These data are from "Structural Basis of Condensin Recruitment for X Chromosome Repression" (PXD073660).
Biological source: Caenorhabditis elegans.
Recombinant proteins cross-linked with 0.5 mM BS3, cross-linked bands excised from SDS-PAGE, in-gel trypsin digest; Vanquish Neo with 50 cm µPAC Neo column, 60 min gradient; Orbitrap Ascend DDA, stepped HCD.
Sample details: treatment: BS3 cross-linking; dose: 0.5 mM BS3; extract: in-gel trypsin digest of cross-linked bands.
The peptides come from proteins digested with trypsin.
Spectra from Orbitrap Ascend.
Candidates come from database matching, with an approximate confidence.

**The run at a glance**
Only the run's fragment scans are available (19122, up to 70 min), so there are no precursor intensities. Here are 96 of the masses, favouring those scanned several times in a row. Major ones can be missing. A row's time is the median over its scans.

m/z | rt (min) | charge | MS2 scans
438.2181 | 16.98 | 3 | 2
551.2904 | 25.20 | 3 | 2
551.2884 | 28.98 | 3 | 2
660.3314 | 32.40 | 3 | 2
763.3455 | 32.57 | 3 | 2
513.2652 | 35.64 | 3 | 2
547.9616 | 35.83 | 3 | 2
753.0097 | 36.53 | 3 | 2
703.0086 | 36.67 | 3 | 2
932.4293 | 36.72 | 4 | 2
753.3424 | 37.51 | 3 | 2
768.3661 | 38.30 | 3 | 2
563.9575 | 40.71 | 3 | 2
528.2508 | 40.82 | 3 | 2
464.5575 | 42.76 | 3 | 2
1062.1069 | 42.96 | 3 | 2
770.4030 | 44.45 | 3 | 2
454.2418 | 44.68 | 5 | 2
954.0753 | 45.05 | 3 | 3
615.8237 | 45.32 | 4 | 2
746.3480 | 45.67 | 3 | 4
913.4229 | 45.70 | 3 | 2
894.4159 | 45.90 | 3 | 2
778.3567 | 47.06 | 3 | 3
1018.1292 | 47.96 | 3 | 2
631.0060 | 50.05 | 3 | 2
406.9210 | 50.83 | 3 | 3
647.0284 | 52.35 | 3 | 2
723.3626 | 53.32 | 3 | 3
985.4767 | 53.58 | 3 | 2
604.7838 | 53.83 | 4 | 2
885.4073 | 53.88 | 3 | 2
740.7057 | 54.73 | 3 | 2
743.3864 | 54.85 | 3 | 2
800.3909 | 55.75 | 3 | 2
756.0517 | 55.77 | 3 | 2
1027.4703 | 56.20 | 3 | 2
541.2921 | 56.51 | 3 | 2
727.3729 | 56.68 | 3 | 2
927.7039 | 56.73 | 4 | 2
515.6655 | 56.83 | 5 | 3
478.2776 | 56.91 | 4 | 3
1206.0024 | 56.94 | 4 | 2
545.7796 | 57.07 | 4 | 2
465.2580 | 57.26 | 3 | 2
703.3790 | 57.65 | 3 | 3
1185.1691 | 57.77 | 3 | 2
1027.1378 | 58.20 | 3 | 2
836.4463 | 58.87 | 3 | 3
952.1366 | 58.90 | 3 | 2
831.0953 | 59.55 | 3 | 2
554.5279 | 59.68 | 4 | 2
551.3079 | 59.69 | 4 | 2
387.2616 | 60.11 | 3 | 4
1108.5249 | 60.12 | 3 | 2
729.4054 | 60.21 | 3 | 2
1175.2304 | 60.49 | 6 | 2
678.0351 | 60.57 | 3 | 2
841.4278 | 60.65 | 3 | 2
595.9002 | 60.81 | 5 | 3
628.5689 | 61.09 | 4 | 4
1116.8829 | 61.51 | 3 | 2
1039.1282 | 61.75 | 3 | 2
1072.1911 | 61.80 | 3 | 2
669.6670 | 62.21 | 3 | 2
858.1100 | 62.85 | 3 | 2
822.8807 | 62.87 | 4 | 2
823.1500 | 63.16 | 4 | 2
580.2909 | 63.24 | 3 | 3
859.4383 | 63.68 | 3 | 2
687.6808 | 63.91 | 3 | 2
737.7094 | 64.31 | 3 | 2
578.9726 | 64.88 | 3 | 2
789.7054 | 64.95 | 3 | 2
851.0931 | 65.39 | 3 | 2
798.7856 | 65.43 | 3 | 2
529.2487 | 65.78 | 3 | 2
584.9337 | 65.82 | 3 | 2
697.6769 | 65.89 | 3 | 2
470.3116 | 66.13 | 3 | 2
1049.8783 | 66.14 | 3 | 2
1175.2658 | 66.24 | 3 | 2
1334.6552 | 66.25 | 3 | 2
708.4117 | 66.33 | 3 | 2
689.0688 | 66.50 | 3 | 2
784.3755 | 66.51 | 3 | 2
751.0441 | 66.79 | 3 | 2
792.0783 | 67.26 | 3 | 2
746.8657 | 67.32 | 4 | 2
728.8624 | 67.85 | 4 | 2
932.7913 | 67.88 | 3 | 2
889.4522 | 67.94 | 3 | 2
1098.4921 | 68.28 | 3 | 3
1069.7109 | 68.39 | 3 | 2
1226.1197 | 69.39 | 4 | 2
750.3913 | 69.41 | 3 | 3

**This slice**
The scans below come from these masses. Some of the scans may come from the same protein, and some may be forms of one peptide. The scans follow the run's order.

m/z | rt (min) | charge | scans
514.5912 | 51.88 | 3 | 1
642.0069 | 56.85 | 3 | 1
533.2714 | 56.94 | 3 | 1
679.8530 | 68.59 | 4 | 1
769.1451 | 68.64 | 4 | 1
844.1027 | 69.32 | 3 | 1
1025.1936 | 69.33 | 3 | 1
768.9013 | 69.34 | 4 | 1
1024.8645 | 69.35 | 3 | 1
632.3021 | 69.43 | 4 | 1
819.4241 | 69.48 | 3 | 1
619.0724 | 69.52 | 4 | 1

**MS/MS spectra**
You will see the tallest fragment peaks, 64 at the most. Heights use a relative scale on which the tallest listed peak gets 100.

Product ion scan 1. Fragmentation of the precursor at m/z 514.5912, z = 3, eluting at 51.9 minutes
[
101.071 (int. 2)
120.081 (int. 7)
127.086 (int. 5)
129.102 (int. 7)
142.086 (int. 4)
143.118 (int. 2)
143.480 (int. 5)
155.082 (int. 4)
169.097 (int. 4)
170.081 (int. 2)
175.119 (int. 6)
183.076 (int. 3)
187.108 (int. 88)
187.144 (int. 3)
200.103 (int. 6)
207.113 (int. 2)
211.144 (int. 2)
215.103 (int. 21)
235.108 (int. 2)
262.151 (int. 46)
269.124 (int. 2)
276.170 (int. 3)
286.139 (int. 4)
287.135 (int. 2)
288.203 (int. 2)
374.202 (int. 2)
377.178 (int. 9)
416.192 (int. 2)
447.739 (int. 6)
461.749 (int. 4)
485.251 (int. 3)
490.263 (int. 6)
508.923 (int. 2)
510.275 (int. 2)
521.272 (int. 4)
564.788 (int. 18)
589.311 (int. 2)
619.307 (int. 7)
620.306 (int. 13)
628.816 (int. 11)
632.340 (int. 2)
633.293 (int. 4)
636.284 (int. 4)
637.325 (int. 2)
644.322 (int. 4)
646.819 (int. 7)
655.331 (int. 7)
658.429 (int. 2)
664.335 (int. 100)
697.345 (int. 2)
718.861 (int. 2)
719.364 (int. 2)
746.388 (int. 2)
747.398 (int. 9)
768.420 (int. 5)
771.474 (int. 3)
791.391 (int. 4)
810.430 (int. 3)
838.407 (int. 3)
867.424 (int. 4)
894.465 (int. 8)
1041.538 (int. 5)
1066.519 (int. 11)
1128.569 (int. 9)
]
Rank 1: DVAQSFFKELN[+0.9840]SR - 0.99
Source protein: Condensin complex subunit 1 (dpy-28, Q9U2M1)
Assignments:
[
101.071 (int. 2) imm(Q)
120.081 (int. 7) imm(F)
127.086 (int. 5) unassigned
129.102 (int. 7) unassigned
142.086 (int. 4) unassigned
143.118 (int. 2) unassigned
143.480 (int. 5) unassigned
155.082 (int. 4) unassigned
169.097 (int. 4) unassigned
170.081 (int. 2) unassigned
175.119 (int. 6) y(1)+
183.076 (int. 3) unassigned
187.108 (int. 88) a(2)+
187.144 (int. 3) unassigned
200.103 (int. 6) AQ internal
207.113 (int. 2) SF-CO internal
211.144 (int. 2) unassigned
215.103 (int. 21) b(2)+
235.108 (int. 2) SF internal
262.151 (int. 46) y(2)+
269.124 (int. 2) AQS-H2O internal
276.170 (int. 3) FK internal
286.139 (int. 4) b(3)+
287.135 (int. 2) AQS internal
288.203 (int. 2) unassigned
374.202 (int. 2) y(6)++
377.178 (int. 9) y(3)+
416.192 (int. 2) unassigned
447.739 (int. 6) y(7)++
461.749 (int. 4) unassigned
485.251 (int. 3) unassigned
490.263 (int. 6) y(4)+
508.923 (int. 2) unassigned
510.275 (int. 2) SFFK internal
521.272 (int. 4) y(8)++
564.788 (int. 18) y(9)++
589.311 (int. 2) unassigned
619.307 (int. 7) y(5)+
620.306 (int. 13) y(10)-NH3++
628.816 (int. 11) y(10)++
632.340 (int. 2) unassigned
633.293 (int. 4) unassigned
636.284 (int. 4) unassigned
637.325 (int. 2) unassigned
644.322 (int. 4) unassigned
646.819 (int. 7) unassigned
655.331 (int. 7) y(11)-H2O++
658.429 (int. 2) unassigned
664.335 (int. 100) y(11)++
697.345 (int. 2) unassigned
718.861 (int. 2) unassigned
719.364 (int. 2) unassigned
746.388 (int. 2) unassigned
747.398 (int. 9) y(6)+
768.420 (int. 5) unassigned
771.474 (int. 3) unassigned
791.391 (int. 4) unassigned
810.430 (int. 3) unassigned
838.407 (int. 3) unassigned
867.424 (int. 4) unassigned
894.465 (int. 8) y(7)+
1041.538 (int. 5) y(8)+
1066.519 (int. 11) unassigned
1128.569 (int. 9) y(9)+
]

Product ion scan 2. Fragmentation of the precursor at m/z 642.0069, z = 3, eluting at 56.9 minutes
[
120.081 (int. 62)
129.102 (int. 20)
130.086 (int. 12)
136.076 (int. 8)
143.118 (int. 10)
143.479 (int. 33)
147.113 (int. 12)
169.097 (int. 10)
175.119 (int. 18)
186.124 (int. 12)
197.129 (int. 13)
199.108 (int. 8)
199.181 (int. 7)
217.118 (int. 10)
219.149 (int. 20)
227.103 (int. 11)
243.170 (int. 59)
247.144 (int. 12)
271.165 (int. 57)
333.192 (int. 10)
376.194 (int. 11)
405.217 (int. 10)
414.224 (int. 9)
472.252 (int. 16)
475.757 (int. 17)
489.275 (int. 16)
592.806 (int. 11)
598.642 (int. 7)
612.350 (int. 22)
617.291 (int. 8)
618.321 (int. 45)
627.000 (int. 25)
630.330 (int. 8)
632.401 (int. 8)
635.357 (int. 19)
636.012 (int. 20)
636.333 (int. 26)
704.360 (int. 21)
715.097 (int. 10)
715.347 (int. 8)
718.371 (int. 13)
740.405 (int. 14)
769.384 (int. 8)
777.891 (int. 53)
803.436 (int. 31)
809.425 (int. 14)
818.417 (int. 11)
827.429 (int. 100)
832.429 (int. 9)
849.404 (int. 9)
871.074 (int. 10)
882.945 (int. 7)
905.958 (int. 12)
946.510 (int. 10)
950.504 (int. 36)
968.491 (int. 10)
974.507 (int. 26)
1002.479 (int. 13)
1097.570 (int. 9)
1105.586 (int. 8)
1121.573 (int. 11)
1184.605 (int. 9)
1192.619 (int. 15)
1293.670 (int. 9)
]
Rank 1: AVRDVAQSFFK[+57.0215]ELNSR - 0.90
Source protein: Condensin complex subunit 1 (dpy-28, Q9U2M1)
Assignments:
[
120.081 (int. 62) imm(F)
129.102 (int. 20) unassigned
130.086 (int. 12) unassigned
136.076 (int. 8) unassigned
143.118 (int. 10) a(2)+
143.479 (int. 33) unassigned
147.113 (int. 12) unassigned
169.097 (int. 10) unassigned
175.119 (int. 18) y(1)+
186.124 (int. 12) unassigned
197.129 (int. 13) unassigned
199.108 (int. 8) unassigned
199.181 (int. 7) unassigned
217.118 (int. 10) unassigned
219.149 (int. 20) unassigned
227.103 (int. 11) unassigned
243.170 (int. 59) unassigned
247.144 (int. 12) unassigned
271.165 (int. 57) unassigned
333.192 (int. 10) FK[+57.0215] internal
376.194 (int. 11) y(3)+
405.217 (int. 10) b(8)-H2O++
414.224 (int. 9) b(8)++
472.252 (int. 16) y(4)-NH3+
475.757 (int. 17) y(7)++
489.275 (int. 16) y(4)+
592.806 (int. 11) y(9)++
598.642 (int. 7) unassigned
612.350 (int. 22) b(6)+
617.291 (int. 8) unassigned
618.321 (int. 45) y(5)+
627.000 (int. 25) unassigned
630.330 (int. 8) unassigned
632.401 (int. 8) unassigned
635.357 (int. 19) unassigned
636.012 (int. 20) unassigned
636.333 (int. 26) precursor-NH3+++
704.360 (int. 21) unassigned
715.097 (int. 10) unassigned
715.347 (int. 8) unassigned
718.371 (int. 13) b(12)++
740.405 (int. 14) b(7)+
769.384 (int. 8) unassigned
777.891 (int. 53) unassigned
803.436 (int. 31) y(6)+
809.425 (int. 14) b(8)-H2O+
818.417 (int. 11) unassigned
827.429 (int. 100) b(8)+
832.429 (int. 9) unassigned
849.404 (int. 9) unassigned
871.074 (int. 10) unassigned
882.945 (int. 7) unassigned
905.958 (int. 12) unassigned
946.510 (int. 10) a(9)+
950.504 (int. 36) y(7)+
968.491 (int. 10) unassigned
974.507 (int. 26) b(9)+
1002.479 (int. 13) unassigned
1097.570 (int. 9) y(8)+
1105.586 (int. 8) unassigned
1121.573 (int. 11) b(10)+
1184.605 (int. 9) y(9)+
1192.619 (int. 15) unassigned
1293.670 (int. 9) unassigned
]

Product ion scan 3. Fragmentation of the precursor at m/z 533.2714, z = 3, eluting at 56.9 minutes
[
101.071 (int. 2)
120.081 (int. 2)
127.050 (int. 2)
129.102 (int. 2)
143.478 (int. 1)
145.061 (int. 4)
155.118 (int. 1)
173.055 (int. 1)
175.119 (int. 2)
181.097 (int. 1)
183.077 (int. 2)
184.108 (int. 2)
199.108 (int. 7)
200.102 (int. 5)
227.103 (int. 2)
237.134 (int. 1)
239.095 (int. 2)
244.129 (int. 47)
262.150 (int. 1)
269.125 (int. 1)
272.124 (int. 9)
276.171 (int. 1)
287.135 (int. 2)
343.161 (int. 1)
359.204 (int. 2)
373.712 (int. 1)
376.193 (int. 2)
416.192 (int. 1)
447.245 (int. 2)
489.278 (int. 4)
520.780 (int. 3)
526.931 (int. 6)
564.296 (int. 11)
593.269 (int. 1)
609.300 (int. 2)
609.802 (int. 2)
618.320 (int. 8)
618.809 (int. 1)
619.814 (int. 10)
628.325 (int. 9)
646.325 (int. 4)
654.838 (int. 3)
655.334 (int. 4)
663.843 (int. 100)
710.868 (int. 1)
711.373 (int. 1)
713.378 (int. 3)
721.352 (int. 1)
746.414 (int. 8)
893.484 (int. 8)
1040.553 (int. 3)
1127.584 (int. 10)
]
Against scan 2, the neutral mass is about 326.21 Da lighter. Shared peaks include that scan's y(1)+, y(3)+, y(4)+ and y(5)+.
Rank 1: [+57.0215]-DVAQSFFKELNSR - 0.55 / D[+57.0215]VAQSFFKELNSR - 0.35
Too few site-determining ions to place the modification firmly.
Source protein: Condensin complex subunit 1 (dpy-28, Q9U2M1)
Assignments (best match):
[
101.071 (int. 2) imm(Q)
120.081 (int. 2) imm(F)
127.050 (int. 2) unassigned
129.102 (int. 2) unassigned
143.478 (int. 1) unassigned
145.061 (int. 4) a(1)+
155.118 (int. 1) unassigned
173.055 (int. 1) b(1)+
175.119 (int. 2) y(1)+
181.097 (int. 1) unassigned
183.077 (int. 2) unassigned
184.108 (int. 2) unassigned
199.108 (int. 7) unassigned
200.102 (int. 5) AQ internal
227.103 (int. 2) unassigned
237.134 (int. 1) unassigned
239.095 (int. 2) unassigned
244.129 (int. 47) a(2)+
262.150 (int. 1) y(2)+
269.125 (int. 1) AQS-H2O internal
272.124 (int. 9) b(2)+
276.171 (int. 1) FK internal
287.135 (int. 2) AQS internal
343.161 (int. 1) b(3)+
359.204 (int. 2) unassigned
373.712 (int. 1) y(6)++
376.193 (int. 2) y(3)+
416.192 (int. 1) unassigned
447.245 (int. 2) y(7)++
489.278 (int. 4) y(4)+
520.780 (int. 3) y(8)++
526.931 (int. 6) unassigned
564.296 (int. 11) y(9)++
593.269 (int. 1) unassigned
609.300 (int. 2) unassigned
609.802 (int. 2) unassigned
618.320 (int. 8) y(5)+
618.809 (int. 1) unassigned
619.814 (int. 10) y(10)-NH3++
628.325 (int. 9) y(10)++
646.325 (int. 4) unassigned
654.838 (int. 3) y(11)-H2O++
655.334 (int. 4) y(11)-NH3++
663.843 (int. 100) y(11)++
710.868 (int. 1) unassigned
711.373 (int. 1) unassigned
713.378 (int. 3) y(12)++
721.352 (int. 1) unassigned
746.414 (int. 8) y(6)+
893.484 (int. 8) y(7)+
1040.553 (int. 3) y(8)+
1127.584 (int. 10) y(9)+
]

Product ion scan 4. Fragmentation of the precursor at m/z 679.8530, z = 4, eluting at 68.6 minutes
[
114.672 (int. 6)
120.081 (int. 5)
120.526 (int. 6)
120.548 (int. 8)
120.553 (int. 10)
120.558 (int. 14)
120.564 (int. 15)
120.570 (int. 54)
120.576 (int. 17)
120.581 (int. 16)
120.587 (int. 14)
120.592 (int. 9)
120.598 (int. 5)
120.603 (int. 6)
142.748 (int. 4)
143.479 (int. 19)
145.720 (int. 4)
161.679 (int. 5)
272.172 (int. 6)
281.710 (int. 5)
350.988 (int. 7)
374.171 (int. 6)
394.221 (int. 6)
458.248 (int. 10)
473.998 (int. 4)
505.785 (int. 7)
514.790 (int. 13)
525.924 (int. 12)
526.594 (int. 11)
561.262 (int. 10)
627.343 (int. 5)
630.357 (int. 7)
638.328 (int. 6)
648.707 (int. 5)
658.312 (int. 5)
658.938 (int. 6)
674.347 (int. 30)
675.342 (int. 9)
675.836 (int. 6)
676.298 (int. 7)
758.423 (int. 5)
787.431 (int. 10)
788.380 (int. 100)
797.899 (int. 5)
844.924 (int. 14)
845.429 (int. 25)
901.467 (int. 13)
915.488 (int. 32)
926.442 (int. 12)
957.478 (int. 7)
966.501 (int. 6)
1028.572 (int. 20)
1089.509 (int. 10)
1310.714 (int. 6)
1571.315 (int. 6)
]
Rank 1: SRTDTIIQLLPEFLYHLSNGNER - 0.90
Source protein: Condensin complex subunit 1 (dpy-28, Q9U2M1)
Assignments:
[
114.672 (int. 6) unassigned
120.081 (int. 5) imm(F)
120.526 (int. 6) unassigned
120.548 (int. 8) unassigned
120.553 (int. 10) unassigned
120.558 (int. 14) unassigned
120.564 (int. 15) unassigned
120.570 (int. 54) unassigned
120.576 (int. 17) unassigned
120.581 (int. 16) unassigned
120.587 (int. 14) unassigned
120.592 (int. 9) unassigned
120.598 (int. 5) unassigned
120.603 (int. 6) unassigned
142.748 (int. 4) unassigned
143.479 (int. 19) unassigned
145.720 (int. 4) unassigned
161.679 (int. 5) unassigned
272.172 (int. 6) unassigned
281.710 (int. 5) unassigned
350.988 (int. 7) unassigned
374.171 (int. 6) PEF internal
394.221 (int. 6) b(7)++
458.248 (int. 10) b(8)++
473.998 (int. 4) unassigned
505.785 (int. 7) b(9)-H2O++
514.790 (int. 13) b(9)++
525.924 (int. 12) y(13)+++
526.594 (int. 11) unassigned
561.262 (int. 10) b(5)+
627.343 (int. 5) unassigned
630.357 (int. 7) unassigned
638.328 (int. 6) unassigned
648.707 (int. 5) unassigned
658.312 (int. 5) unassigned
658.938 (int. 6) unassigned
674.347 (int. 30) b(6)+
675.342 (int. 9) unassigned
675.836 (int. 6) unassigned
676.298 (int. 7) y(6)+
758.423 (int. 5) unassigned
787.431 (int. 10) b(7)+
788.380 (int. 100) y(13)++
797.899 (int. 5) unassigned
844.924 (int. 14) y(14)++
845.429 (int. 25) y(14)++ iso1
901.467 (int. 13) y(15)++
915.488 (int. 32) b(8)+
926.442 (int. 12) y(8)+
957.478 (int. 7) unassigned
966.501 (int. 6) unassigned
1028.572 (int. 20) b(9)+
1089.509 (int. 10) y(9)+
1310.714 (int. 6) unassigned
1571.315 (int. 6) unassigned
]

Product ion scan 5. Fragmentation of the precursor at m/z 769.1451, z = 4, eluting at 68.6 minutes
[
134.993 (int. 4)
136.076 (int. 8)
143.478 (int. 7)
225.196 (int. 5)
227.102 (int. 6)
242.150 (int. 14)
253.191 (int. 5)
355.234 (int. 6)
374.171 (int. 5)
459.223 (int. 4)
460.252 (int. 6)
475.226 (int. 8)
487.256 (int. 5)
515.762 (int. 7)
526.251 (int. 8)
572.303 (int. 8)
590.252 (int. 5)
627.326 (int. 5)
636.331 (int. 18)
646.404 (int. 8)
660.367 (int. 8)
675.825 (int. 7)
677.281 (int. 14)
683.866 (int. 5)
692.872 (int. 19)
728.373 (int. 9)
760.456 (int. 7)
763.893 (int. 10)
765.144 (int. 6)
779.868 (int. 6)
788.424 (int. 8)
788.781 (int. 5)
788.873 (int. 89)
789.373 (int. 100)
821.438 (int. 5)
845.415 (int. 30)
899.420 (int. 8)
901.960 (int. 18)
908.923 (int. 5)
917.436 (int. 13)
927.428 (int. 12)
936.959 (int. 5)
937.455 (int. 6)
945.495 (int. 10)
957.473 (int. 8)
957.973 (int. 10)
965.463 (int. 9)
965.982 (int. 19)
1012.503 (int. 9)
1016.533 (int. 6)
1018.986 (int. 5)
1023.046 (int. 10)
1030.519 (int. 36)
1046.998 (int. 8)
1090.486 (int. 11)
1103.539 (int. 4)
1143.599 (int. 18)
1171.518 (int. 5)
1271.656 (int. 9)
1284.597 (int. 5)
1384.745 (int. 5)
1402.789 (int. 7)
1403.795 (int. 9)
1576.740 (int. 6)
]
Rank 1: ELNSRTDTIIQLLPEFLYHLSN[+0.9840]GNER - 0.90
Source protein: Condensin complex subunit 1 (dpy-28, Q9U2M1)
Assignments:
[
134.993 (int. 4) unassigned
136.076 (int. 8) imm(Y)
143.478 (int. 7) unassigned
225.196 (int. 5) unassigned
227.102 (int. 6) PE internal
242.150 (int. 14) IQ internal
253.191 (int. 5) unassigned
355.234 (int. 6) IIQ internal
374.171 (int. 5) PEF internal
459.223 (int. 4) b(8)++
460.252 (int. 6) unassigned
475.226 (int. 8) y(4)+
487.256 (int. 5) LPEF internal
515.762 (int. 7) b(9)++
526.251 (int. 8) y(13)+++
572.303 (int. 8) b(10)++
590.252 (int. 5) y(5)+
627.326 (int. 5) b(11)-H2O++
636.331 (int. 18) b(11)++
646.404 (int. 8) unassigned
660.367 (int. 8) unassigned
675.825 (int. 7) y(11)++
677.281 (int. 14) y(6)+
683.866 (int. 5) b(12)-H2O++
692.872 (int. 19) b(12)++
728.373 (int. 9) unassigned
760.456 (int. 7) unassigned
763.893 (int. 10) unassigned
765.144 (int. 6) unassigned
779.868 (int. 6) y(13)-H2O++
788.424 (int. 8) unassigned
788.781 (int. 5) unassigned
788.873 (int. 89) y(13)++
789.373 (int. 100) y(13)++ iso1
821.438 (int. 5) unassigned
845.415 (int. 30) y(14)++
899.420 (int. 8) b(8)-H2O+
901.960 (int. 18) y(15)++
908.923 (int. 5) unassigned
917.436 (int. 13) b(8)+
927.428 (int. 12) y(8)+
936.959 (int. 5) unassigned
937.455 (int. 6) unassigned
945.495 (int. 10) unassigned
957.473 (int. 8) y(16)-NH3++
957.973 (int. 10) y(16)-NH3++ iso1
965.463 (int. 9) unassigned
965.982 (int. 19) y(16)++
1012.503 (int. 9) b(9)-H2O+
1016.533 (int. 6) unassigned
1018.986 (int. 5) unassigned
1023.046 (int. 10) unassigned
1030.519 (int. 36) b(9)+
1046.998 (int. 8) unassigned
1090.486 (int. 11) y(9)+
1103.539 (int. 4) unassigned
1143.599 (int. 18) b(10)+
1171.518 (int. 5) unassigned
1271.656 (int. 9) b(11)+
1284.597 (int. 5) unassigned
1384.745 (int. 5) b(12)+
1402.789 (int. 7) unassigned
1403.795 (int. 9) unassigned
1576.740 (int. 6) y(13)+
]

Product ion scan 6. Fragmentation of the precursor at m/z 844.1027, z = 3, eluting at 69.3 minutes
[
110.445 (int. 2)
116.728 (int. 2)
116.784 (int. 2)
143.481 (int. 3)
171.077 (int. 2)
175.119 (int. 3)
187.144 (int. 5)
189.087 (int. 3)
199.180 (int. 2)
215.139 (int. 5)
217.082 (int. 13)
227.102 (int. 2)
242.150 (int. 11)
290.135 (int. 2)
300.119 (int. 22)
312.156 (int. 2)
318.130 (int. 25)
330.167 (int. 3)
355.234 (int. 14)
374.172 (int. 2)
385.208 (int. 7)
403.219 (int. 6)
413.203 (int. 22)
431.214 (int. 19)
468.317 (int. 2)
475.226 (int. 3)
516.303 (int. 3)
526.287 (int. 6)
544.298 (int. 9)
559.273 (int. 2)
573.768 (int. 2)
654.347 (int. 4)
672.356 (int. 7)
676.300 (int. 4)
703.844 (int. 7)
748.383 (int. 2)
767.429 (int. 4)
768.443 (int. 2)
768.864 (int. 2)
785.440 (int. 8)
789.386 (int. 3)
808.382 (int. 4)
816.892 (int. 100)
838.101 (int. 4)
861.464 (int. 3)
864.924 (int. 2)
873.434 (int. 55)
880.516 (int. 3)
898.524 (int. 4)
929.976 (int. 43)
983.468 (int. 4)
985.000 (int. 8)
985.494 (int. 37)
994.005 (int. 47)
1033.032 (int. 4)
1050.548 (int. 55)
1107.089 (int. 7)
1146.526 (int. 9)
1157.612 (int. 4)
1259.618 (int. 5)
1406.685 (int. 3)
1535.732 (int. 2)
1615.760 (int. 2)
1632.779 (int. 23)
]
Rank 1: TDTIIQLLPEFLYH[+57.0215]LSNGNER - 0.90
Source protein: Condensin complex subunit 1 (dpy-28, Q9U2M1)
Assignments:
[
110.445 (int. 2) unassigned
116.728 (int. 2) unassigned
116.784 (int. 2) unassigned
143.481 (int. 3) unassigned
171.077 (int. 2) unassigned
175.119 (int. 3) y(1)+
187.144 (int. 5) TI-CO internal
189.087 (int. 3) a(2)+
199.180 (int. 2) unassigned
215.139 (int. 5) TI internal
217.082 (int. 13) b(2)+
227.102 (int. 2) PE internal
242.150 (int. 11) IQ internal
290.135 (int. 2) a(3)+
300.119 (int. 22) b(3)-H2O+
312.156 (int. 2) DTI-H2O internal
318.130 (int. 25) b(3)+
330.167 (int. 3) DTI internal
355.234 (int. 14) IIQ internal
374.172 (int. 2) PEF internal
385.208 (int. 7) unassigned
403.219 (int. 6) a(4)+
413.203 (int. 22) b(4)-H2O+
431.214 (int. 19) b(4)+
468.317 (int. 2) IIQL internal
475.226 (int. 3) y(4)+
516.303 (int. 3) a(5)+
526.287 (int. 6) b(5)-H2O+
544.298 (int. 9) b(5)+
559.273 (int. 2) unassigned
573.768 (int. 2) y(9)++
654.347 (int. 4) b(6)-H2O+
672.356 (int. 7) b(6)+
676.300 (int. 4) y(6)+
703.844 (int. 7) y(11)++
748.383 (int. 2) unassigned
767.429 (int. 4) b(7)-H2O+
768.443 (int. 2) unassigned
768.864 (int. 2) unassigned
785.440 (int. 8) b(7)+
789.386 (int. 3) y(7)+
808.382 (int. 4) y(13)-NH3++
816.892 (int. 100) y(13)++
838.101 (int. 4) precursor-H2O+++
861.464 (int. 3) unassigned
864.924 (int. 2) y(14)-NH3++
873.434 (int. 55) y(14)++
880.516 (int. 3) b(8)-H2O+
898.524 (int. 4) b(8)+
929.976 (int. 43) y(15)++
983.468 (int. 4) y(8)+
985.000 (int. 8) y(16)-H2O++
985.494 (int. 37) y(16)-NH3++
994.005 (int. 47) y(16)++
1033.032 (int. 4) unassigned
1050.548 (int. 55) y(17)++
1107.089 (int. 7) y(18)++
1146.526 (int. 9) y(9)+
1157.612 (int. 4) y(19)++
1259.618 (int. 5) y(10)+
1406.685 (int. 3) y(11)+
1535.732 (int. 2) y(12)+
1615.760 (int. 2) y(13)-NH3+
1632.779 (int. 23) y(13)+
]

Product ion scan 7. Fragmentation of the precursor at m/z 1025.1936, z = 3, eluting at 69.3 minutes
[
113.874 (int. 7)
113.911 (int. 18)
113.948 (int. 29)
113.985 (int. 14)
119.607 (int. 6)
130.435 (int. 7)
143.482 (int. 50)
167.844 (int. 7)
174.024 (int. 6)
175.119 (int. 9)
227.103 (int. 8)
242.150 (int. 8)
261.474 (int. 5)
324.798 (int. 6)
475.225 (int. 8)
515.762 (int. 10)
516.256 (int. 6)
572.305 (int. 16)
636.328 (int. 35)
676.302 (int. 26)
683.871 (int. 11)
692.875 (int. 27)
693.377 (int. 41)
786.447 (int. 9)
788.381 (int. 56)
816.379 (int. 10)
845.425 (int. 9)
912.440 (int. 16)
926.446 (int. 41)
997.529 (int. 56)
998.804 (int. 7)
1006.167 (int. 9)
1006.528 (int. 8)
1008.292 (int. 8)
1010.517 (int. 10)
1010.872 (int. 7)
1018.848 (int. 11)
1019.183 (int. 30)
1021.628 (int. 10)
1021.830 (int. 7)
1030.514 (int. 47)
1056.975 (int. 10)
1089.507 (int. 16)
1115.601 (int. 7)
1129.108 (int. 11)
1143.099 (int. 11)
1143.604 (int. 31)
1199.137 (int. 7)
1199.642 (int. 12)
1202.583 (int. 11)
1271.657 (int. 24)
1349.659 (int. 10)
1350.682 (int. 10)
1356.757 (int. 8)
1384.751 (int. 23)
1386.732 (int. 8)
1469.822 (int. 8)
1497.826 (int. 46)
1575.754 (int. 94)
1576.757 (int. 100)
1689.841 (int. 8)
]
Rank 1: ELNSRTDTIIQLLPEFLYHLSNGNER with an M+1 precursor - 0.99
Source protein: Condensin complex subunit 1 (dpy-28, Q9U2M1)
Assignments:
[
113.874 (int. 7) unassigned
113.911 (int. 18) unassigned
113.948 (int. 29) unassigned
113.985 (int. 14) unassigned
119.607 (int. 6) unassigned
130.435 (int. 7) unassigned
143.482 (int. 50) unassigned
167.844 (int. 7) unassigned
174.024 (int. 6) unassigned
175.119 (int. 9) y(1)+
227.103 (int. 8) PE internal
242.150 (int. 8) IQ internal
261.474 (int. 5) unassigned
324.798 (int. 6) unassigned
475.225 (int. 8) y(4)+
515.762 (int. 10) b(9)++
516.256 (int. 6) unassigned
572.305 (int. 16) b(10)++
636.328 (int. 35) b(11)++
676.302 (int. 26) y(6)+
683.871 (int. 11) b(12)-H2O++
692.875 (int. 27) b(12)++
693.377 (int. 41) b(12)++ iso1
786.447 (int. 9) unassigned
788.381 (int. 56) y(13)++
816.379 (int. 10) b(7)+
845.425 (int. 9) unassigned
912.440 (int. 16) unassigned
926.446 (int. 41) y(8)+
997.529 (int. 56) unassigned
998.804 (int. 7) unassigned
1006.167 (int. 9) unassigned
1006.528 (int. 8) unassigned
1008.292 (int. 8) unassigned
1010.517 (int. 10) unassigned
1010.872 (int. 7) unassigned
1018.848 (int. 11) precursor-H2O+++
1019.183 (int. 30) precursor-NH3+++
1021.628 (int. 10) unassigned
1021.830 (int. 7) unassigned
1030.514 (int. 47) b(9)+
1056.975 (int. 10) unassigned
1089.507 (int. 16) y(9)+
1115.601 (int. 7) a(10)+
1129.108 (int. 11) y(19)++
1143.099 (int. 11) unassigned
1143.604 (int. 31) b(10)+
1199.137 (int. 7) b(20)++
1199.642 (int. 12) b(20)++ iso1
1202.583 (int. 11) y(10)+
1271.657 (int. 24) b(11)+
1349.659 (int. 10) y(11)+
1350.682 (int. 10) unassigned
1356.757 (int. 8) unassigned
1384.751 (int. 23) b(12)+
1386.732 (int. 8) unassigned
1469.822 (int. 8) a(13)+
1497.826 (int. 46) b(13)+
1575.754 (int. 94) y(13)+
1576.757 (int. 100) y(13)+ iso1
1689.841 (int. 8) unassigned
]

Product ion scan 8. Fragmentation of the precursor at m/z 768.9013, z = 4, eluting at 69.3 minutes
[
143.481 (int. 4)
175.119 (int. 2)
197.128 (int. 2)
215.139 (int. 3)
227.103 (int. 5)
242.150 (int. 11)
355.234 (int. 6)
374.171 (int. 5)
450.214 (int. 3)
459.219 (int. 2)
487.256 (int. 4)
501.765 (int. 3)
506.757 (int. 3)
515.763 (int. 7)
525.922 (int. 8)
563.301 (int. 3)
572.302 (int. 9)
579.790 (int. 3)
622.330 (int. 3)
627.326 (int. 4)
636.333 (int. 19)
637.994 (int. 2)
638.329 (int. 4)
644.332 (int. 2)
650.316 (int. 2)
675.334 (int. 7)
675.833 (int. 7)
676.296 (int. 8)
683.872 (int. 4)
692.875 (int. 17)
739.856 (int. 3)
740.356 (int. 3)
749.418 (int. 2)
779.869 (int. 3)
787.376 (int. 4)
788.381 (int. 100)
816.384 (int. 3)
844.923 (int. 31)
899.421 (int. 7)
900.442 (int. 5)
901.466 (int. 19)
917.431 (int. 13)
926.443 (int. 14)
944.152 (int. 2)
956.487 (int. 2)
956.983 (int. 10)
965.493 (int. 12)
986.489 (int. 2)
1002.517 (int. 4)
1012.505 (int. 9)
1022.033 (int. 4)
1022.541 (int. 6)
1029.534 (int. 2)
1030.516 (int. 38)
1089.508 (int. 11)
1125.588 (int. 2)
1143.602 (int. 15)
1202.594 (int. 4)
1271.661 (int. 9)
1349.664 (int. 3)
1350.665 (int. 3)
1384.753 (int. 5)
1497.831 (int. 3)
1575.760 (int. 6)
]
Compared with scan 5, this peptide measures about 0.98 Da lighter. Shared peaks include that scan's b(9)+, b(9)++, b(10)+, b(10)++, b(11)+, b(11)++, b(12)+ and b(12)++. Moved by the same mass, divided by the ion's charge: that scan's y(6)+ to 676.296, y(8)+ to 926.443, y(9)+ to 1089.508, y(11)++ to 675.334, y(13)+ to 1575.760.
Rank 1: ELNSRTDTIIQLLPEFLYHLSNGNER - 0.99
Source protein: Condensin complex subunit 1 (dpy-28, Q9U2M1)
Assignments:
[
143.481 (int. 4) unassigned
175.119 (int. 2) y(1)+
197.128 (int. 2) unassigned
215.139 (int. 3) a(2)+
227.103 (int. 5) PE internal
242.150 (int. 11) IQ internal
355.234 (int. 6) IIQ internal
374.171 (int. 5) PEF internal
450.214 (int. 3) b(8)-H2O++
459.219 (int. 2) b(8)++
487.256 (int. 4) LPEF internal
501.765 (int. 3) unassigned
506.757 (int. 3) b(9)-H2O++
515.763 (int. 7) b(9)++
525.922 (int. 8) y(13)+++
563.301 (int. 3) b(10)-H2O++
572.302 (int. 9) b(10)++
579.790 (int. 3) unassigned
622.330 (int. 3) unassigned
627.326 (int. 4) b(11)-H2O++
636.333 (int. 19) b(11)++
637.994 (int. 2) unassigned
638.329 (int. 4) unassigned
644.332 (int. 2) unassigned
650.316 (int. 2) PEFLY internal
675.334 (int. 7) y(11)++
675.833 (int. 7) y(11)++ iso1
676.296 (int. 8) y(6)+
683.872 (int. 4) b(12)-H2O++
692.875 (int. 17) b(12)++
739.856 (int. 3) y(12)++
740.356 (int. 3) y(12)++ iso1
749.418 (int. 2) b(13)++
779.869 (int. 3) y(13)-NH3++
787.376 (int. 4) PEFLYH internal
788.381 (int. 100) y(13)++
816.384 (int. 3) b(7)+
844.923 (int. 31) y(14)++
899.421 (int. 7) b(8)-H2O+
900.442 (int. 5) unassigned
901.466 (int. 19) y(15)++
917.431 (int. 13) b(8)+
926.443 (int. 14) y(8)+
944.152 (int. 2) y(24)+++
956.487 (int. 2) y(16)-H2O++
956.983 (int. 10) y(16)-NH3++
965.493 (int. 12) y(16)++
986.489 (int. 2) unassigned
1002.517 (int. 4) a(9)+
1012.505 (int. 9) b(9)-H2O+
1022.033 (int. 4) y(17)++
1022.541 (int. 6) y(17)++ iso1
1029.534 (int. 2) unassigned
1030.516 (int. 38) b(9)+
1089.508 (int. 11) y(9)+
1125.588 (int. 2) b(10)-H2O+
1143.602 (int. 15) b(10)+
1202.594 (int. 4) y(10)+
1271.661 (int. 9) b(11)+
1349.664 (int. 3) y(11)+
1350.665 (int. 3) y(11)+ iso1
1384.753 (int. 5) b(12)+
1497.831 (int. 3) b(13)+
1575.760 (int. 6) y(13)+
]

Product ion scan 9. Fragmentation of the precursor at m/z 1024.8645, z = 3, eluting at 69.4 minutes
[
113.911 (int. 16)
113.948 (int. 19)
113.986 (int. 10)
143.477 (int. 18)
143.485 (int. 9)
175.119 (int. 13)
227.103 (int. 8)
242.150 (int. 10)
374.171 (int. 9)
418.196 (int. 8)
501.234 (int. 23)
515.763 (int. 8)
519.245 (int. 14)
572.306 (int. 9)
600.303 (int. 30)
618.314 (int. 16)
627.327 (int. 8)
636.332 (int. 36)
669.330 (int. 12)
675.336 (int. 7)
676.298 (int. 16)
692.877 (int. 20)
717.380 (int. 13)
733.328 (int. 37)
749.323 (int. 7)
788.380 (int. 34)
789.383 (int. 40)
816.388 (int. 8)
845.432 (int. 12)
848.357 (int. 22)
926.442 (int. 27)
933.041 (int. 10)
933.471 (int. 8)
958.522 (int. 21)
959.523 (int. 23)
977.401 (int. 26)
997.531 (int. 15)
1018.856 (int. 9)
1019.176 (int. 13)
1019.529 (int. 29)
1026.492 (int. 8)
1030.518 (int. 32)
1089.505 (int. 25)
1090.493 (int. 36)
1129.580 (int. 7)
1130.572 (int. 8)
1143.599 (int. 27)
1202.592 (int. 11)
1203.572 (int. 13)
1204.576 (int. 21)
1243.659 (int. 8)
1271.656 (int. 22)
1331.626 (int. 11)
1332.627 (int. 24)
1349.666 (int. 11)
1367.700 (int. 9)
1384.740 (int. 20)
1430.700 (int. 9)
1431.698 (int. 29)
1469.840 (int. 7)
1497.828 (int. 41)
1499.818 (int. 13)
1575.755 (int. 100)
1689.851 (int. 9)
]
The same neutral mass as scan 8, at another charge and at about the same time. Shared peaks include that scan's y(6)+, y(8)+, y(9)+, y(10)+, y(11)+, y(11)++, y(13)+ and y(13)++.
Rank 1: ELNSRTDTIIQLLPEFLYHLSNGNER - 0.99
Source protein: Condensin complex subunit 1 (dpy-28, Q9U2M1)
Assignments:
[
113.911 (int. 16) unassigned
113.948 (int. 19) unassigned
113.986 (int. 10) unassigned
143.477 (int. 18) unassigned
143.485 (int. 9) unassigned
175.119 (int. 13) y(1)+
227.103 (int. 8) PE internal
242.150 (int. 10) IQ internal
374.171 (int. 9) PEF internal
418.196 (int. 8) unassigned
501.234 (int. 23) unassigned
515.763 (int. 8) b(9)++
519.245 (int. 14) unassigned
572.306 (int. 9) b(10)++
600.303 (int. 30) b(5)+
618.314 (int. 16) unassigned
627.327 (int. 8) b(11)-H2O++
636.332 (int. 36) b(11)++
669.330 (int. 12) unassigned
675.336 (int. 7) y(11)++
676.298 (int. 16) y(6)+
692.877 (int. 20) b(12)++
717.380 (int. 13) unassigned
733.328 (int. 37) unassigned
749.323 (int. 7) unassigned
788.380 (int. 34) y(13)++
789.383 (int. 40) y(7)+
816.388 (int. 8) b(7)+
845.432 (int. 12) unassigned
848.357 (int. 22) unassigned
926.442 (int. 27) y(8)+
933.041 (int. 10) unassigned
933.471 (int. 8) unassigned
958.522 (int. 21) unassigned
959.523 (int. 23) unassigned
977.401 (int. 26) unassigned
997.531 (int. 15) unassigned
1018.856 (int. 9) precursor-H2O+++
1019.176 (int. 13) precursor-NH3+++
1019.529 (int. 29) unassigned
1026.492 (int. 8) unassigned
1030.518 (int. 32) b(9)+
1089.505 (int. 25) y(9)+
1090.493 (int. 36) unassigned
1129.580 (int. 7) unassigned
1130.572 (int. 8) unassigned
1143.599 (int. 27) b(10)+
1202.592 (int. 11) y(10)+
1203.572 (int. 13) unassigned
1204.576 (int. 21) unassigned
1243.659 (int. 8) a(11)+
1271.656 (int. 22) b(11)+
1331.626 (int. 11) unassigned
1332.627 (int. 24) y(11)-NH3+
1349.666 (int. 11) y(11)+
1367.700 (int. 9) b(12)-NH3+
1384.740 (int. 20) b(12)+
1430.700 (int. 9) unassigned
1431.698 (int. 29) unassigned
1469.840 (int. 7) a(13)+
1497.828 (int. 41) b(13)+
1499.818 (int. 13) unassigned
1575.755 (int. 100) y(13)+
1689.851 (int. 9) unassigned
]

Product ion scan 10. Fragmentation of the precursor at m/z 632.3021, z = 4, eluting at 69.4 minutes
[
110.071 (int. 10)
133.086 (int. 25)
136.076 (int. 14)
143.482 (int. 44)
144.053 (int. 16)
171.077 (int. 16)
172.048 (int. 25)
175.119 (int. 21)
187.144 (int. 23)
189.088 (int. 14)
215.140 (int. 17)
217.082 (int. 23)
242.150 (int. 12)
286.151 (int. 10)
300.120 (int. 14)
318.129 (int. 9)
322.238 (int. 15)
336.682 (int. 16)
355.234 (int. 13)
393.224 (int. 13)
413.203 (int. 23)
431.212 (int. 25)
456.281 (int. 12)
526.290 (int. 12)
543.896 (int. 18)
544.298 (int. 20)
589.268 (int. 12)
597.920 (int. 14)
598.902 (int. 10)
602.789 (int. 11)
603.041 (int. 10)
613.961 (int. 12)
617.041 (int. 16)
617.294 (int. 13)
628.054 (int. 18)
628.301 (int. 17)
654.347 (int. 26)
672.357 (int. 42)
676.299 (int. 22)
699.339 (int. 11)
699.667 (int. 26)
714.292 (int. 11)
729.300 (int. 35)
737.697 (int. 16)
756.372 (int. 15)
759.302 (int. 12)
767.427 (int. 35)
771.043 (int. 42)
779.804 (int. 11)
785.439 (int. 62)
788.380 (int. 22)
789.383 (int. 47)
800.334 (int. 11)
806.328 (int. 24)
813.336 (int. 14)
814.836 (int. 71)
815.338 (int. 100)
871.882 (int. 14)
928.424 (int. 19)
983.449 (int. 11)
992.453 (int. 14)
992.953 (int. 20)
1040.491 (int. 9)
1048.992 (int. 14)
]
Against scan 6, this peptide measures about 4.11 Da lighter. Shared peaks include scan 6's b(3)+, b(4)+, b(5)+, b(6)+, b(7)+, y(1)+, y(6)+ and y(7)+. Shifted by that mass, divided by the ion's charge: scan 6's y(13)++ to 814.836.
Rank 1: TDTIIQLLPEFLYHLSNGNER + an iron(III) ion in place of three protons (+52.911 Da) (site open) - 0.90
Source protein: Condensin complex subunit 1 (dpy-28, Q9U2M1)
Assignments:
[
110.071 (int. 10) imm(H)
133.086 (int. 25) unassigned
136.076 (int. 14) imm(Y)
143.482 (int. 44) unassigned
144.053 (int. 16) unassigned
171.077 (int. 16) unassigned
172.048 (int. 25) unassigned
175.119 (int. 21) y(1)+
187.144 (int. 23) TI-CO internal
189.088 (int. 14) a(2)+
215.140 (int. 17) TI internal
217.082 (int. 23) b(2)+
242.150 (int. 12) IQ internal
286.151 (int. 10) y(2)-H2O+
300.120 (int. 14) b(3)-H2O+
318.129 (int. 9) b(3)+
322.238 (int. 15) unassigned
336.682 (int. 16) unassigned
355.234 (int. 13) IIQ internal
393.224 (int. 13) unassigned
413.203 (int. 23) b(4)-H2O+
431.212 (int. 25) b(4)+
456.281 (int. 12) TIIQ internal
526.290 (int. 12) b(5)-H2O+
543.896 (int. 18) unassigned
544.298 (int. 20) b(5)+
589.268 (int. 12) y(5)+
597.920 (int. 14) unassigned
598.902 (int. 10) unassigned
602.789 (int. 11) unassigned
603.041 (int. 10) unassigned
613.961 (int. 12) unassigned
617.041 (int. 16) unassigned
617.294 (int. 13) unassigned
628.054 (int. 18) unassigned
628.301 (int. 17) unassigned
654.347 (int. 26) b(6)-H2O+
672.357 (int. 42) b(6)+
676.299 (int. 22) y(6)+
699.339 (int. 11) unassigned
699.667 (int. 26) unassigned
714.292 (int. 11) unassigned
729.300 (int. 35) unassigned
737.697 (int. 16) unassigned
756.372 (int. 15) unassigned
759.302 (int. 12) unassigned
767.427 (int. 35) b(7)-H2O+
771.043 (int. 42) unassigned
779.804 (int. 11) unassigned
785.439 (int. 62) b(7)+
788.380 (int. 22) unassigned
789.383 (int. 47) y(7)+
800.334 (int. 11) unassigned
806.328 (int. 24) y(13)-NH3++
813.336 (int. 14) unassigned
814.836 (int. 71) y(13)++
815.338 (int. 100) y(13)++ iso1
871.882 (int. 14) unassigned
928.424 (int. 19) unassigned
983.449 (int. 11) unassigned
992.453 (int. 14) unassigned
992.953 (int. 20) unassigned
1040.491 (int. 9) unassigned
1048.992 (int. 14) unassigned
]

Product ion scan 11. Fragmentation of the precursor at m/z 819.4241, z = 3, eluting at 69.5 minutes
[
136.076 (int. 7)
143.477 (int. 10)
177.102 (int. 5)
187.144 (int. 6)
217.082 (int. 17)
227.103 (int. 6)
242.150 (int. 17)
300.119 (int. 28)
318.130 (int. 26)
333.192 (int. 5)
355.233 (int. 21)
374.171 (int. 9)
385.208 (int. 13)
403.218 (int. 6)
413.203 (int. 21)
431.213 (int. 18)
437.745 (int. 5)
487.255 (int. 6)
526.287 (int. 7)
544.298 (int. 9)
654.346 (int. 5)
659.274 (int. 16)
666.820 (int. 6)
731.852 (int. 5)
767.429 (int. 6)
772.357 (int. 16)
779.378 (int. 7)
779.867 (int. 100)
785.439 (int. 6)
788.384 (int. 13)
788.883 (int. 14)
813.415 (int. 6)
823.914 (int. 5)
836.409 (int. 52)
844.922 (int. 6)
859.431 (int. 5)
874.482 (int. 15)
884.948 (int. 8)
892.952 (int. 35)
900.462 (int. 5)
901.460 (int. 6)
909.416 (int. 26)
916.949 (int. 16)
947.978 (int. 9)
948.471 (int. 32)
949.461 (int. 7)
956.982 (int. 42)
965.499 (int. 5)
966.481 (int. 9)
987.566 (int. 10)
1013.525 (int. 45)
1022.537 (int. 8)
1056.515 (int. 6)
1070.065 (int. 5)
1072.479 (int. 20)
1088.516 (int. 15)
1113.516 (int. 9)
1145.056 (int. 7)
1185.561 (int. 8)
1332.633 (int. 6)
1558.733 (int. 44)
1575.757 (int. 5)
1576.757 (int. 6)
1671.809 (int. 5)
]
Rank 1: not identified

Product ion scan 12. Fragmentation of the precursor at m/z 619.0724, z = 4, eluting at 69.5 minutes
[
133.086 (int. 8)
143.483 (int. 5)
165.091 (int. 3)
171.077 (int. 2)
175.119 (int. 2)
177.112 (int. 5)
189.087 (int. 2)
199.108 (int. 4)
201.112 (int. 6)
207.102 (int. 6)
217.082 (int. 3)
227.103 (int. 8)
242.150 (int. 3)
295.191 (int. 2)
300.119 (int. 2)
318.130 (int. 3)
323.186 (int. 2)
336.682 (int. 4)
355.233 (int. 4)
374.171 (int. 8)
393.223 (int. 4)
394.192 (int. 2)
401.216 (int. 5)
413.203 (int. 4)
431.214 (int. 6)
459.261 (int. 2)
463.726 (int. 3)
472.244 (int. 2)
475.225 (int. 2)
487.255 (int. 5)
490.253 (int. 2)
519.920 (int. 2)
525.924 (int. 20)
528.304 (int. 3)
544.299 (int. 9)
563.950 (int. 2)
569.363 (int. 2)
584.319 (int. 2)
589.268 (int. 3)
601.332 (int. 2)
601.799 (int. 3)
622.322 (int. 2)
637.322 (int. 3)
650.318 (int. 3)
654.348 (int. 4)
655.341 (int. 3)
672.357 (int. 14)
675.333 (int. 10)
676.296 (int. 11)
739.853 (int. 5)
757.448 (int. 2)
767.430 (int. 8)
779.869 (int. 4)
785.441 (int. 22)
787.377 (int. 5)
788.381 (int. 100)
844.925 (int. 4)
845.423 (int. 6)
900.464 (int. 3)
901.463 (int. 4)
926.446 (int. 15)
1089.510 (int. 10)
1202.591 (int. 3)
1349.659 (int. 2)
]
Against scan 6, the neutral mass is about 57.03 Da lighter. Shared peaks include that scan's b(3)+, b(4)+, b(5)+, b(6)+, b(7)+, y(1)+, y(4)+ and y(6)+. Shifted by that mass, divided by the ion's charge: that scan's y(8)+ to 926.446, y(9)+ to 1089.510, y(10)+ to 1202.591, y(11)+ to 1349.659, y(11)++ to 675.333.
Rank 1: TDTIIQLLPEFLYHLSNGNER - 0.99
Source protein: Condensin complex subunit 1 (dpy-28, Q9U2M1)
Assignments:
[
133.086 (int. 8) unassigned
143.483 (int. 5) unassigned
165.091 (int. 3) unassigned
171.077 (int. 2) unassigned
175.119 (int. 2) y(1)+
177.112 (int. 5) unassigned
189.087 (int. 2) a(2)+
199.108 (int. 4) PE-CO internal
201.112 (int. 6) unassigned
207.102 (int. 6) unassigned
217.082 (int. 3) b(2)+
227.103 (int. 8) PE internal
242.150 (int. 3) IQ internal
295.191 (int. 2) unassigned
300.119 (int. 2) b(3)-H2O+
318.130 (int. 3) b(3)+
323.186 (int. 2) unassigned
336.682 (int. 4) unassigned
355.233 (int. 4) IIQ internal
374.171 (int. 8) PEF internal
393.223 (int. 4) unassigned
394.192 (int. 2) unassigned
401.216 (int. 5) unassigned
413.203 (int. 4) b(4)-H2O+
431.214 (int. 6) b(4)+
459.261 (int. 2) unassigned
463.726 (int. 3) y(8)++
472.244 (int. 2) unassigned
475.225 (int. 2) y(4)+
487.255 (int. 5) LPEF internal
490.253 (int. 2) unassigned
519.920 (int. 2) unassigned
525.924 (int. 20) y(13)+++
528.304 (int. 3) unassigned
544.299 (int. 9) b(5)+
563.950 (int. 2) unassigned
569.363 (int. 2) unassigned
584.319 (int. 2) unassigned
589.268 (int. 3) y(5)+
601.332 (int. 2) unassigned
601.799 (int. 3) y(10)++
622.322 (int. 2) unassigned
637.322 (int. 3) unassigned
650.318 (int. 3) PEFLY internal
654.348 (int. 4) b(6)-H2O+
655.341 (int. 3) unassigned
672.357 (int. 14) b(6)+
675.333 (int. 10) y(11)++
676.296 (int. 11) y(6)+
739.853 (int. 5) y(12)++
757.448 (int. 2) a(7)+
767.430 (int. 8) b(7)-H2O+
779.869 (int. 4) y(13)-NH3++
785.441 (int. 22) b(7)+
787.377 (int. 5) PEFLYH internal
788.381 (int. 100) y(13)++
844.925 (int. 4) y(14)++
845.423 (int. 6) y(14)++ iso1
900.464 (int. 3) unassigned
901.463 (int. 4) y(15)++
926.446 (int. 15) y(8)+
1089.510 (int. 10) y(9)+
1202.591 (int. 3) y(10)+
1349.659 (int. 2) y(11)+
]

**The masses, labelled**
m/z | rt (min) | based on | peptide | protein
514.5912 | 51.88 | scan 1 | DVAQSFFKELN[+0.9840]SR | dpy-28
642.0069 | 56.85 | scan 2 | AVRDVAQSFFK[+57.0215]ELNSR | dpy-28
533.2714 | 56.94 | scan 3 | [+57.0215]-DVAQSFFKELNSR (site uncertain) | dpy-28
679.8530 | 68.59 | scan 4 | SRTDTIIQLLPEFLYHLSNGNER | dpy-28
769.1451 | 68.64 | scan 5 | ELNSRTDTIIQLLPEFLYHLSN[+0.9840]GNER | dpy-28
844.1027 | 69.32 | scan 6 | TDTIIQLLPEFLYH[+57.0215]LSNGNER | dpy-28
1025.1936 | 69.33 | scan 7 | ELNSRTDTIIQLLPEFLYHLSNGNER with an M+1 precursor | dpy-28
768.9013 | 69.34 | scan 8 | ELNSRTDTIIQLLPEFLYHLSNGNER | dpy-28
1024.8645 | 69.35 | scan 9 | ELNSRTDTIIQLLPEFLYHLSNGNER | dpy-28
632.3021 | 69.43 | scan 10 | TDTIIQLLPEFLYHLSNGNER with an iron(III) ion in place of three protons (+52.911 Da) (unlocalised) | dpy-28
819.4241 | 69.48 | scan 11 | unassigned | -
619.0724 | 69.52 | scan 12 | TDTIIQLLPEFLYHLSNGNER | dpy-28

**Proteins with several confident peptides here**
- Scans 1, 2, 3, 4, 5, 6, 7, 8, 9, 10 and 12: 5 peptides of Condensin complex subunit 1 (dpy-28, Q9U2M1). These scans cover residues 1252-1288 of its 1499 residues.